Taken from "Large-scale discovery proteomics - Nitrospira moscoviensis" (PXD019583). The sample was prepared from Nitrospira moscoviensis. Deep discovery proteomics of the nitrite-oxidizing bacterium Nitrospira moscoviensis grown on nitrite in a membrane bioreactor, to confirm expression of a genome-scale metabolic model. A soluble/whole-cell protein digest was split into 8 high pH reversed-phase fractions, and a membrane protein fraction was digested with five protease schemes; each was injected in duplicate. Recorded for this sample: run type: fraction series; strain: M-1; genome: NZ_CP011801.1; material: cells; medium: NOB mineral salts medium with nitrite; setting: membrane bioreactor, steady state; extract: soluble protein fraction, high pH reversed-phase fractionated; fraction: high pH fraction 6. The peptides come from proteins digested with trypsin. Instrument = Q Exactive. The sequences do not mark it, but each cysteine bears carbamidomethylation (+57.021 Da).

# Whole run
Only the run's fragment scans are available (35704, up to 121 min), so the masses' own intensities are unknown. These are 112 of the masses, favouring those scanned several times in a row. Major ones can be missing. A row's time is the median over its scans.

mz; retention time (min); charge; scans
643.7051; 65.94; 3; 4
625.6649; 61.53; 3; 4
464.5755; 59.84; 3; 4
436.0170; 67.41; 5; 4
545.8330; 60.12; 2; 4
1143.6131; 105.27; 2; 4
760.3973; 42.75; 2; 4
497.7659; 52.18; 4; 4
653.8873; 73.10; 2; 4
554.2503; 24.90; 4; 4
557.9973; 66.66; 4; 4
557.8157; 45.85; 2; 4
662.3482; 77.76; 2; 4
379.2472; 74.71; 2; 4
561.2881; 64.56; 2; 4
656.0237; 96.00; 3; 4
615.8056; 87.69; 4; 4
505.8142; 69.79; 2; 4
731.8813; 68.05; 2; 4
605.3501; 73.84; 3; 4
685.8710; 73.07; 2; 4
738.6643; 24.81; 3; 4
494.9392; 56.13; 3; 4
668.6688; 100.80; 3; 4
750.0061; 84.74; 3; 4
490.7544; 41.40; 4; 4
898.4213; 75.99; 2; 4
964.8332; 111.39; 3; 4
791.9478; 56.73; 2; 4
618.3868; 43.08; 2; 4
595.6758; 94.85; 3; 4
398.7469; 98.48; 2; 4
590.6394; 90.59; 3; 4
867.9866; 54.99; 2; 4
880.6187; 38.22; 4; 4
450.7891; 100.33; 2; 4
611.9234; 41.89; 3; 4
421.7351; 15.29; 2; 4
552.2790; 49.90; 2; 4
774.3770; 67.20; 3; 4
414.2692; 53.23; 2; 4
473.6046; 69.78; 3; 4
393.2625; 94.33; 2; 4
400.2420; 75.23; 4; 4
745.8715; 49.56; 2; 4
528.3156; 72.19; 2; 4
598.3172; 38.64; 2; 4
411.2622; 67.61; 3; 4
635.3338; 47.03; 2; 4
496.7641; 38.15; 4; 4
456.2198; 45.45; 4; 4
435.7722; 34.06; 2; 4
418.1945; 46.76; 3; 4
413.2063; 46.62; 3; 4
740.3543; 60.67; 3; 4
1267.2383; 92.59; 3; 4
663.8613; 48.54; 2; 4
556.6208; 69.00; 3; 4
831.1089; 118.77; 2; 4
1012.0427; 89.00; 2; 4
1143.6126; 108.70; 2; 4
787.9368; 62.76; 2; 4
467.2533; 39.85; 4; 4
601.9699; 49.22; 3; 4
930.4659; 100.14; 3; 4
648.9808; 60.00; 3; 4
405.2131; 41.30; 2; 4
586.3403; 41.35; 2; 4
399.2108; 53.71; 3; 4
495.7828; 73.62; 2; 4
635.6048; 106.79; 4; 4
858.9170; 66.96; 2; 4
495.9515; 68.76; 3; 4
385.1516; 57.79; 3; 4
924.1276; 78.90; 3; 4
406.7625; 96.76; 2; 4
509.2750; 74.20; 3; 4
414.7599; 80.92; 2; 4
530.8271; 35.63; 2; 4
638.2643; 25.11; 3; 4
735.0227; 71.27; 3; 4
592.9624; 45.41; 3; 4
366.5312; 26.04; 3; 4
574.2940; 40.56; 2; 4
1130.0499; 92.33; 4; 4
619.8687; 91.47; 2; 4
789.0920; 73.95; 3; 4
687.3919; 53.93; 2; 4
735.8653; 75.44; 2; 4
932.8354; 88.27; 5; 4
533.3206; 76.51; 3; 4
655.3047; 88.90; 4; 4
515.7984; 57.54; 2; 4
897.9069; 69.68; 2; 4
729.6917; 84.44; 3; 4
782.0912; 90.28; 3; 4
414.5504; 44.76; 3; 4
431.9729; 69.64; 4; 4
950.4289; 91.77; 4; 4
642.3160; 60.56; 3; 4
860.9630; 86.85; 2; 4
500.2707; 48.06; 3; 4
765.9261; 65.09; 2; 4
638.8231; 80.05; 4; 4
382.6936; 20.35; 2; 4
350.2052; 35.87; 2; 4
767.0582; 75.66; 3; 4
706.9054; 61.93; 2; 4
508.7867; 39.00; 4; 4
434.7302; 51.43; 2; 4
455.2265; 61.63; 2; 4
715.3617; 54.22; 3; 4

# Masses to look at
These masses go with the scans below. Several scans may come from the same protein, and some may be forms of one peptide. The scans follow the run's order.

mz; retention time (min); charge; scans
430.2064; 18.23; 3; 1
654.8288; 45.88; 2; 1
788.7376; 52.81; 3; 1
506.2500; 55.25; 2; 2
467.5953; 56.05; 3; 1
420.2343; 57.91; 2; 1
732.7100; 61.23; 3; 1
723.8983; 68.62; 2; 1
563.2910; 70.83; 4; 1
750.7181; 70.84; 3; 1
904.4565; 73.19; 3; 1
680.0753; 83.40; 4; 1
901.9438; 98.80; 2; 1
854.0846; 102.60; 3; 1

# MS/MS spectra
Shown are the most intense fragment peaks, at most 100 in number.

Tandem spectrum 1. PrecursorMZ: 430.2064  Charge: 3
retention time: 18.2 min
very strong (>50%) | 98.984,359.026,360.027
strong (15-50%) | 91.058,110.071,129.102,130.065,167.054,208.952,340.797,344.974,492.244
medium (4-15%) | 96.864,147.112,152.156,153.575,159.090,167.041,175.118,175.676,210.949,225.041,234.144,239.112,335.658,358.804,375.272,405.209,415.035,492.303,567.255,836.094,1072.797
What it could be:
#1 LTHCWVSGGGSK (prob. 90%)
Protein: GspL periplasmic domain-containing protein (NITMOv2_2113, A0A0K2GC50)
Marked peaks: 492.244 is y6; 129.102 is y1-H2O; 110.071 is immonium H; 147.112 is y1; 159.090 is immonium W; 405.209 is y5; 234.144 is y2

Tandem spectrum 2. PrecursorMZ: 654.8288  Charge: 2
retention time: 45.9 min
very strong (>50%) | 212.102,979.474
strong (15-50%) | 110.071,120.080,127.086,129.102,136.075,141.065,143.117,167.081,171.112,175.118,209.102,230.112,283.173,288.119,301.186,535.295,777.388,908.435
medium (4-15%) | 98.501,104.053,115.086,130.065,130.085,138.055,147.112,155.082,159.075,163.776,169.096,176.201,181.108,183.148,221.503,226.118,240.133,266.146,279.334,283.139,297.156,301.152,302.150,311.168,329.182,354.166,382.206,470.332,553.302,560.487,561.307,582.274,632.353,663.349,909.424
What it could be:
#1 GTAVAMNQFNVR selected as M+1 (prob. 99%)
Protein: Peptidyl-tRNA hydrolase (pth, A0A0K2G8A0)
Marked peaks: 212.102 is b3-H2O; 979.474 is y8; 175.118 is y1; 908.435 is y7; 120.080 is immonium F; 230.112 is b3; 777.388 is y6; 171.112 is int. AV; 141.065 is b2-H2O; 143.117 is int. AV-CO; 301.186 is a4; 535.295 is y4; 159.075 is b2; 663.349 is y5; 104.053 is immonium M; 329.182 is b4; 302.150 is int. VAM; 311.168 is b4-H2O; 382.206 is b5-H2O

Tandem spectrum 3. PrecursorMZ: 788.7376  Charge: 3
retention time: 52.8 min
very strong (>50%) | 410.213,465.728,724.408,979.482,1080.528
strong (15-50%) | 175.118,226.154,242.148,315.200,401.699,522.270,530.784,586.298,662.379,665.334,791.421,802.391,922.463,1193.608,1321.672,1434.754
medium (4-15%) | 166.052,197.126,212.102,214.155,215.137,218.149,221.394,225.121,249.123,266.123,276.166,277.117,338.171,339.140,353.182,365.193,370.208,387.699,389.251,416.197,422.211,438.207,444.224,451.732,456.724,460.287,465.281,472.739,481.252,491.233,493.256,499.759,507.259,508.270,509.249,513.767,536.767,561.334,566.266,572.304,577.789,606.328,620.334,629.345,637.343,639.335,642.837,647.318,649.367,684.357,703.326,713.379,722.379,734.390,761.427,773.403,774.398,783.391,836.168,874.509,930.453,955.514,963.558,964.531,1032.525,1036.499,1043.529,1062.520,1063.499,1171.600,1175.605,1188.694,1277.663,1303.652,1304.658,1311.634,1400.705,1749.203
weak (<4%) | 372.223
What it could be:
#1 VGSGHAGVHQLQLTGMETTALTR (prob. 99%)
Protein: Uncharacterized protein (NITMOv2_4842, A0A0K2GJS9)
Marked peaks: 465.728 is b10^2; 1080.528 is y10; 979.482 is y9; 410.213 is a5; 1193.608 is y11; 586.298 is b12^2; 802.391 is b9; 522.270 is b11^2; 791.421 is y7; 662.379 is y6; 665.334 is b8; 401.699 is b9^2; 1321.672 is y12; 175.118 is y1; 922.463 is y8; 242.148 is int. QL; 1434.754 is y13; 561.334 is y5; 387.699 is y7-NH3^2; 930.453 is b10; 1043.529 is b11; 509.249 is b6; 456.724 is b10-H2O^2; 1304.658 is y12-NH3; 438.207 is b5; 774.398 is y7-NH3; 266.123 is int. HQ; 566.266 is b7; 365.193 is int. VHQ; 577.789 is b12-NH3^2; 642.837 is b13^2; 1303.652 is y12-H2O; 1036.499 is b21-NH3^2; 214.155 is int. QL-CO; 197.126 is int. LT-H2O; 637.343 is a8; 773.403 is y7-H2O; 481.252 is a6; 1171.600 is b12; 276.166 is y2; 460.287 is y4; 684.357 is b14-H2O^2; 1175.605 is y11-H2O; 1062.520 is y10-H2O; 1032.525 is y19^2; 422.211 is int. GVHQ; 370.208 is int. QLQ; 647.318 is b8-H2O; 1063.499 is y10-NH3; 339.140 is int. GSGH; 491.233 is b6-H2O; 215.137 is int. LT; 389.251 is y3; 372.223 is y3-NH3

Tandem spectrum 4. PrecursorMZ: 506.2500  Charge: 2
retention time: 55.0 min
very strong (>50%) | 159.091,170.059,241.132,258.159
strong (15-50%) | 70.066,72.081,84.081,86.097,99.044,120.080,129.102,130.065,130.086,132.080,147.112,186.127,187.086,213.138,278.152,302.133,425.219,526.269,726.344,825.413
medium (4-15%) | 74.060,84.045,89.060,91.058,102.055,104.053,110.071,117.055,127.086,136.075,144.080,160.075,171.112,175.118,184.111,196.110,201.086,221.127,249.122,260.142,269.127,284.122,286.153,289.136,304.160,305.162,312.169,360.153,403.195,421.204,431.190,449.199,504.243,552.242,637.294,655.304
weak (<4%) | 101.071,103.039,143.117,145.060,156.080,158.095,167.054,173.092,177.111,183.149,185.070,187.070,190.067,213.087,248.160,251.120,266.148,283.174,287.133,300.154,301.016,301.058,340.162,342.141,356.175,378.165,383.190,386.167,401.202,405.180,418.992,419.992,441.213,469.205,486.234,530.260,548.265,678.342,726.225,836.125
What it could be:
#1 WVAETFMK (prob. 99%)
Protein: Sulfopyruvate decarboxylase, alpha subunit (comD, A0A0K2G8W0)
Marked peaks: 159.091 is immonium W; 258.159 is a2; 726.344 is y6; 129.102 is y1-H2O; 147.112 is y1; 278.152 is y2; 120.080 is immonium F; 302.133 is int. AET; 72.081 is immonium V; 84.081 is immonium K-NH3; 526.269 is y4; 425.219 is y3; 130.086 is y1-NH3; 825.413 is y7; 284.122 is int. AET-H2O; 104.053 is immonium M; 286.153 is b2; 655.304 is y5; 260.142 is y2-H2O; 449.199 is int. AETF; 637.294 is y5-H2O; 360.153 is int. ETF-H2O; 74.060 is immonium T; 102.055 is immonium E; 84.045 is immonium E-H2O; 378.165 is int. ETF; 401.202 is int. VAET; 300.154 is int. VAE; 486.234 is b4

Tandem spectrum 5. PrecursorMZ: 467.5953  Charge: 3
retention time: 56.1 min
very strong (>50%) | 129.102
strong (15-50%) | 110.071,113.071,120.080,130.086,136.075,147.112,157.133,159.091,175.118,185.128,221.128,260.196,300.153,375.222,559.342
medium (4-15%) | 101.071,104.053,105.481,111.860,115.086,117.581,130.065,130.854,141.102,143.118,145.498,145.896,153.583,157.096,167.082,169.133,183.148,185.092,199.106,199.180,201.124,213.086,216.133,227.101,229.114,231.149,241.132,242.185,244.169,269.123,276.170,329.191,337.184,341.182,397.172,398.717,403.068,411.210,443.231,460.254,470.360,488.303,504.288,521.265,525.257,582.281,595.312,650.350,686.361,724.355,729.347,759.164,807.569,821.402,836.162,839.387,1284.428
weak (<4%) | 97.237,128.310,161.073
What it could be:
#1 FKPSPDGLALDLK (prob. 99%)
Protein: GspL periplasmic domain-containing protein (NITMOv2_2113, A0A0K2GC50)
Marked peaks: 129.102 is y1-H2O; 260.196 is y2; 120.080 is immonium F; 559.342 is y5; 147.112 is y1; 300.153 is int. ALD; 375.222 is y3; 130.086 is y1-NH3; 488.303 is y4; 276.170 is b2; 729.347 is b7; 460.254 is b4; 443.231 is b4-NH3; 397.172 is int. PSPD; 242.185 is y2-H2O

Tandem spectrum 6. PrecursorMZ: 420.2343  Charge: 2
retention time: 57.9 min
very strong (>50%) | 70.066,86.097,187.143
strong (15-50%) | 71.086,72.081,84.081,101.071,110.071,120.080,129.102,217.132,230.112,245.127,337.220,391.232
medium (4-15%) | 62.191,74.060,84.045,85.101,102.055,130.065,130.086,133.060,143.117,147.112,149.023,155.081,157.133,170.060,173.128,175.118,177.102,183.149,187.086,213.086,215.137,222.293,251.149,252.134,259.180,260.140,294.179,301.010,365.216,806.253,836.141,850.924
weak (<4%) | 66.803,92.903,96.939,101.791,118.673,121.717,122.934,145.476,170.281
What it could be:
#1 TLSFPFK (prob. 90%)
Protein: GspL periplasmic domain-containing protein (NITMOv2_2113, A0A0K2GC50)
Marked peaks: 70.066 is immonium P; 187.143 is a2; 86.097 is immonium L/I; 391.232 is y3; 120.080 is immonium F; 84.081 is immonium K-NH3; 245.127 is int. FP; 129.102 is y1-H2O; 217.132 is int. FP-CO; 147.112 is y1; 74.060 is a1; 130.086 is y1-NH3; 294.179 is y2; 215.137 is b2

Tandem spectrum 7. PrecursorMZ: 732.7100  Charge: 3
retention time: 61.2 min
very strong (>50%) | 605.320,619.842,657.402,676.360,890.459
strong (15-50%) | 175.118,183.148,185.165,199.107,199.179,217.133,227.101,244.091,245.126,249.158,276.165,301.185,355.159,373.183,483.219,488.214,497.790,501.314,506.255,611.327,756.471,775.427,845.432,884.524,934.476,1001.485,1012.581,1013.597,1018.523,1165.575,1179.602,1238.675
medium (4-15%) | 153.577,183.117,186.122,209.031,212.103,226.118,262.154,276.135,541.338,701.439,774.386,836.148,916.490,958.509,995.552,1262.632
What it could be:
#1 IKQTFASASPFQDVAVTETR (prob. 99%)
Protein: GspL periplasmic domain-containing protein (NITMOv2_2113, A0A0K2GC50)
Marked peaks: 676.360 is y6; 890.459 is y8; 605.320 is y5; 775.427 is y7; 506.255 is y4; 175.118 is y1; 488.214 is int. PFQD; 276.165 is y2; 1018.523 is y9; 373.183 is int. PFQ; 1001.485 is y9-NH3; 1165.575 is y10; 1262.632 is y11; 916.490 is b9-H2O

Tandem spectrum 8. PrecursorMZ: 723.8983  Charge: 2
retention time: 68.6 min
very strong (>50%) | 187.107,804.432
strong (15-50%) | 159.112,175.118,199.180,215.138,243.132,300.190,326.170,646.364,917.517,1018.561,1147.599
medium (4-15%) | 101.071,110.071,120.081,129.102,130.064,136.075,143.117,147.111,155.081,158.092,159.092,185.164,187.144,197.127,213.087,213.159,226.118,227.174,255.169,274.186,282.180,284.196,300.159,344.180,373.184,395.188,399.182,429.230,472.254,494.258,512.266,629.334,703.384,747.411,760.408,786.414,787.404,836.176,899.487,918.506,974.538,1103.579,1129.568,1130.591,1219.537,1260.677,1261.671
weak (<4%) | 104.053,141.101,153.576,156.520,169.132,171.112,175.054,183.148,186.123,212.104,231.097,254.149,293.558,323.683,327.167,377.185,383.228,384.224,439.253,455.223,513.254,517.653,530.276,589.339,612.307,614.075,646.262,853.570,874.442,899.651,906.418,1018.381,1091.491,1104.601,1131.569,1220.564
What it could be:
#1 SVIETLGTPQFVR (prob. 99%)
Protein: Peptidyl-tRNA hydrolase (pth, A0A0K2G8A0)
Marked peaks: 804.432 is y7; 187.107 is b2; 646.364 is y5; 159.112 is a2; 1018.561 is y9; 917.517 is y8; 175.118 is y1; 243.132 is int. IE; 1147.599 is y10; 326.170 is int. IET-H2O; 300.190 is b3; 215.138 is int. TL; 747.411 is y6; 185.164 is int. VI-CO; 512.266 is b5-H2O; 344.180 is int. IET; 786.414 is y7-H2O; 282.180 is b3-H2O; 120.081 is immonium F; 213.087 is int. ET-H2O; 629.334 is y5-NH3; 187.144 is int. TL-CO; 787.404 is y7-NH3; 226.118 is int. PQ; 213.159 is int. VI; 1261.671 is y11 M+1; 101.071 is immonium Q; 274.186 is y2; 1260.677 is y11; 158.092 is y1-NH3; 472.254 is int. PQFV; 197.127 is int. TL-H2O; 429.230 is b4; 143.117 is int. LG-CO; 373.184 is int. PQF; 231.097 is int. ET; 530.276 is b5; 171.112 is int. LG

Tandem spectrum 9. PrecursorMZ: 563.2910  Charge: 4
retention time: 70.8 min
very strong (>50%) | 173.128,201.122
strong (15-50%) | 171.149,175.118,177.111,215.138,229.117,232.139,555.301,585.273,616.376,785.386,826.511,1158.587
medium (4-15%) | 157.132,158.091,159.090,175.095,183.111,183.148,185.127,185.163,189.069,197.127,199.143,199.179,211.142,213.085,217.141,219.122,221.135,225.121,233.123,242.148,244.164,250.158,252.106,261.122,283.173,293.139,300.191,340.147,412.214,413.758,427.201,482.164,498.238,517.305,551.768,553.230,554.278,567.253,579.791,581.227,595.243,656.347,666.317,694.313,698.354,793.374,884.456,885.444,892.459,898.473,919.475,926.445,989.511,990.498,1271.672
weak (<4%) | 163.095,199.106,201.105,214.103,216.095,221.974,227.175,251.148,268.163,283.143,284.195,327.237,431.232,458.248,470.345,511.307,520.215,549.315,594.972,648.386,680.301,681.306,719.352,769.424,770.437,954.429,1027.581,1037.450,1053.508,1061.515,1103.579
What it could be:
#1 SLVVVDDNHLPYLSISAHDR (prob. 99%)
Protein: Uncharacterized protein (NITMOv2_4842, A0A0K2GJS9)
Marked peaks: 173.128 is a2; 201.122 is b2; 585.273 is y5; 1158.587 is y10; 175.118 is y1; 785.386 is y7; 698.354 is y6; 498.238 is y4; 482.164 is int. DDNH; 300.191 is b3; 427.201 is y3; 183.111 is b2-H2O; 898.473 is y8; 158.091 is y1-NH3; 293.139 is y5^2; 926.445 is y16^2; 1271.672 is y11; 567.253 is y5-H2O; 579.791 is y10^2; 214.103 is y3^2

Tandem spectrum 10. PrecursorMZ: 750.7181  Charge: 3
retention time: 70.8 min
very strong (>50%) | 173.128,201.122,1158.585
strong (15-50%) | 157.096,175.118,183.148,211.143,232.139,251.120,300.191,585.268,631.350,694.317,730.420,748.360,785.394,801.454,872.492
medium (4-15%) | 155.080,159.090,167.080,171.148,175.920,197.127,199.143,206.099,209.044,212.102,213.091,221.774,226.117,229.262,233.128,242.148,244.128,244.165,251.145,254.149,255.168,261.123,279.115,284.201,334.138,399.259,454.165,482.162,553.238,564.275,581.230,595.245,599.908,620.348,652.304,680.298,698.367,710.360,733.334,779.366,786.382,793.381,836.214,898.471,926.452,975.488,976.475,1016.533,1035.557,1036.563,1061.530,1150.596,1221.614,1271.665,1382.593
The same neutral mass as scan 9, at another charge and at about the same time. Shared peaks include that scan's b3, y1, y5, y7, y8, y10, y11 and y16^2.
What it could be:
#1 SLVVVDDNHLPYLSISAHDR (prob. 99%)
Protein: Uncharacterized protein (NITMOv2_4842, A0A0K2GJS9)
Marked peaks: 173.128 is a2; 1158.585 is y10; 201.122 is b2; 175.118 is y1; 300.191 is b3; 585.268 is y5; 183.148 is int. LP-CO; 211.143 is int. LP; 785.394 is y7; 171.148 is int. VV-CO; 482.162 is int. DDNH; 1061.530 is y9; 1271.665 is y11; 898.471 is y8; 199.143 is int. VV; 233.128 is int. PY-CO; 261.123 is int. PY; 926.452 is y16^2; 710.360 is b7-H2O; 399.259 is b4

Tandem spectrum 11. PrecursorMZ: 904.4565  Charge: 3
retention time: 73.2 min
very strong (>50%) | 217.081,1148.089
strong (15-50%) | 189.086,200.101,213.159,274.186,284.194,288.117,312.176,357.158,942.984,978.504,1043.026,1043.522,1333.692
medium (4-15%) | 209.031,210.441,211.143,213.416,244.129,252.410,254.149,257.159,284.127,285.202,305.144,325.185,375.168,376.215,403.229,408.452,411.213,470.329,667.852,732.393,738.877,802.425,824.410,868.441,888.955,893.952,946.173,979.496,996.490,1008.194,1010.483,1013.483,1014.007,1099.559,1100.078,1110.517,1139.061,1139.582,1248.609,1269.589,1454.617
What it could be:
#1 SEAQPIEAVFRPHCTVSVLADEVR selected as M+1 (prob. 90%)
Protein: Tetraacyldisaccharide 4'-kinase (lpxK, A0A0K2GG44)
Marked peaks: 1148.089 is y20^2; 217.081 is b2; 213.159 is int. VL; 1043.522 is y18^2 M+1; 284.194 is int. VLA; 978.504 is y17^2; 189.086 is a2; 1043.026 is y18^2; 200.101 is int. AQ; 288.117 is b3; 274.186 is y2; 942.984 is y16^2; 403.229 is y3; 1099.559 is y19^2; 211.143 is int. PI; 996.490 is b18-NH3^2; 1248.609 is y11; 1139.582 is y20-NH3^2; 257.159 is y2-NH3

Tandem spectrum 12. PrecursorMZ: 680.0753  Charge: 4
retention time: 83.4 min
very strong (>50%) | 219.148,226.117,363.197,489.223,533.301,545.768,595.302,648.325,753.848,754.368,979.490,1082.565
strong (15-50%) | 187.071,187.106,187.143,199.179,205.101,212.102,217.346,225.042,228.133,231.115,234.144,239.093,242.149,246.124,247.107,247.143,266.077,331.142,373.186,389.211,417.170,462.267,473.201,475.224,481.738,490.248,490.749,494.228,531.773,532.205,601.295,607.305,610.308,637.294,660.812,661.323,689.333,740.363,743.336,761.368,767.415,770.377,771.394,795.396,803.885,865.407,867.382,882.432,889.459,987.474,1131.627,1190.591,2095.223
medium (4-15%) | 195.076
What it could be:
#1 GQGGKDAPEHLVMGEVMPQFLDTMK selected as M+2 (prob. 90%)
Protein: Sulfopyruvate decarboxylase, alpha subunit (comD, A0A0K2G8W0)
Marked peaks: 489.223 is b10^2; 979.490 is y8; 595.302 is b12^2; 754.368 is y6; 753.848 is b15^2; 545.768 is b11^2; 882.432 is y7; 481.738 is y8-NH3^2; 373.186 is int. PQF; 490.749 is y8^2 M+1; 490.248 is y8^2; 865.407 is y7-NH3; 607.305 is y5; 689.333 is b14^2; 494.228 is y4; 601.295 is int. PQFLD; 660.812 is b13^2; 661.323 is y11-NH3^2

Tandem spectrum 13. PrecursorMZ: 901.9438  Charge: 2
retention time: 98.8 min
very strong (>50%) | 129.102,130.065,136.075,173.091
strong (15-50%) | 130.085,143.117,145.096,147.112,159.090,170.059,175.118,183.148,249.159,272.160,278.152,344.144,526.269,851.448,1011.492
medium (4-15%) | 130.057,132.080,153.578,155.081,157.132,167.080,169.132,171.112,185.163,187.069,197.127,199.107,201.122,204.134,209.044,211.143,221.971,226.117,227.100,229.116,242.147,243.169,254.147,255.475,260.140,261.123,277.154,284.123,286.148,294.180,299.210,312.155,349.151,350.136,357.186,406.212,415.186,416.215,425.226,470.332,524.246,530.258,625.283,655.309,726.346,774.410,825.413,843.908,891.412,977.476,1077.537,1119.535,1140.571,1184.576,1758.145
What it could be:
#1 TAVEDFKWVAETFMK selected as M+1 (prob. 99%)
Protein: Sulfopyruvate decarboxylase, alpha subunit (comD, A0A0K2G8W0)
Marked peaks: 129.102 is y1-H2O; 173.091 is b2; 147.112 is y1; 278.152 is y2; 159.090 is immonium W; 145.096 is a2; 130.085 is y1-NH3; 272.160 is b3; 526.269 is y4; 344.144 is int. VED; 1011.492 is y8; 726.346 is y6; 825.413 is y7; 155.081 is b2-H2O; 977.476 is b8; 261.123 is y2-NH3; 530.258 is b9-NH3^2; 260.140 is y2-H2O; 655.309 is y5; 254.147 is b3-H2O

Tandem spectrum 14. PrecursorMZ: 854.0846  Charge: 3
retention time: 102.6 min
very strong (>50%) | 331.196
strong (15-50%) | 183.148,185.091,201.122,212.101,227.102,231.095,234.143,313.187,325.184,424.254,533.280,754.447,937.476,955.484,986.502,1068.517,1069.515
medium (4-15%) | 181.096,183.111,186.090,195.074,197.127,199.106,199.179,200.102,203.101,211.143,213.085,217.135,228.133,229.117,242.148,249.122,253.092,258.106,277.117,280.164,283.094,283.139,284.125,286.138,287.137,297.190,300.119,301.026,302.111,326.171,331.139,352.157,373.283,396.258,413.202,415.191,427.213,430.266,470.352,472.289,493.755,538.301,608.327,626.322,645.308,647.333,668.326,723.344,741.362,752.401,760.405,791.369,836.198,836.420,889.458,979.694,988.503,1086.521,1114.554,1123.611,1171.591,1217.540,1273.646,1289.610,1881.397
What it could be:
#1 EFLVHDITMMAQEFNPGGLVPSK (prob. 90%)
Protein: Uncharacterized protein (NITMOv2_4842, A0A0K2GJS9)
Marked peaks: 331.196 is y3; 754.447 is y8; 325.184 is int. PGGL; 937.476 is b8-H2O; 212.101 is int. PGG; 424.254 is int. PGGLV; 234.143 is y2; 1069.515 is b9-H2O M+1; 1068.517 is b9-H2O; 955.484 is b8; 313.187 is y3-H2O; 1086.521 is b9; 741.362 is b6; 626.322 is b5; 430.266 is y4; 277.117 is b2; 249.122 is a2; 723.344 is b6-H2O; 228.133 is int. GGL; 836.420 is b7-H2O; 352.157 is int. VHD; 331.139 is int. MAQ; 608.327 is b5-H2O

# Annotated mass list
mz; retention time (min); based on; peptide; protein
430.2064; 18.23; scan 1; LTHCWVSGGGSK; GspL periplasmic domain-containing protein (A0A0K2GC50)
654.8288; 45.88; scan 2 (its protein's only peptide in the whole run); GTAVAMNQFNVR selected as M+1; pth (rests on one peptide)
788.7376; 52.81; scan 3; VGSGHAGVHQLQLTGMETTALTR; Uncharacterized protein (A0A0K2GJS9)
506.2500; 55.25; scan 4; WVAETFMK; comD
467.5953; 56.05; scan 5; FKPSPDGLALDLK; GspL periplasmic domain-containing protein (A0A0K2GC50)
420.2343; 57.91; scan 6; TLSFPFK; GspL periplasmic domain-containing protein (A0A0K2GC50)
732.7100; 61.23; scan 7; IKQTFASASPFQDVAVTETR; GspL periplasmic domain-containing protein (A0A0K2GC50)
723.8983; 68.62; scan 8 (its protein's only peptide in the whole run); SVIETLGTPQFVR; pth (rests on one peptide)
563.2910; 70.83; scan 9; SLVVVDDNHLPYLSISAHDR; Uncharacterized protein (A0A0K2GJS9)
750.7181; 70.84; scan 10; SLVVVDDNHLPYLSISAHDR; Uncharacterized protein (A0A0K2GJS9)
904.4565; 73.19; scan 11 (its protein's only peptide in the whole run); SEAQPIEAVFRPHCTVSVLADEVR selected as M+1; lpxK (rests on one peptide)
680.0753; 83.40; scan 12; GQGGKDAPEHLVMGEVMPQFLDTMK selected as M+2; comD
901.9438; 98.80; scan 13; TAVEDFKWVAETFMK selected as M+1; comD
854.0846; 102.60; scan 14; EFLVHDITMMAQEFNPGGLVPSK; Uncharacterized protein (A0A0K2GJS9)

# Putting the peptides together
- Scans 1, 5, 6 and 7: 4 peptides of GspL periplasmic domain-containing protein (NITMOv2_2113, A0A0K2GC50). These scans cover residues 84-90, 277-288, 338-350 and 489-508 of its 526 residues.
- Scans 2 and 8: 2 peptides of Peptidyl-tRNA hydrolase (pth, A0A0K2G8A0). These scans cover residues 115-127 and 175-186 of its 193 residues.
- Scans 3, 9, 10 and 14: 3 peptides of Uncharacterized protein (NITMOv2_4842, A0A0K2GJS9). These scans cover residues 188-210, 293-312 and 457-479 of its 490 residues.
- Scans 4, 12 and 13: 3 peptides of Sulfopyruvate decarboxylase, alpha subunit (comD, A0A0K2G8W0). These scans cover residues 98-122 and 132-146 of its 165 residues.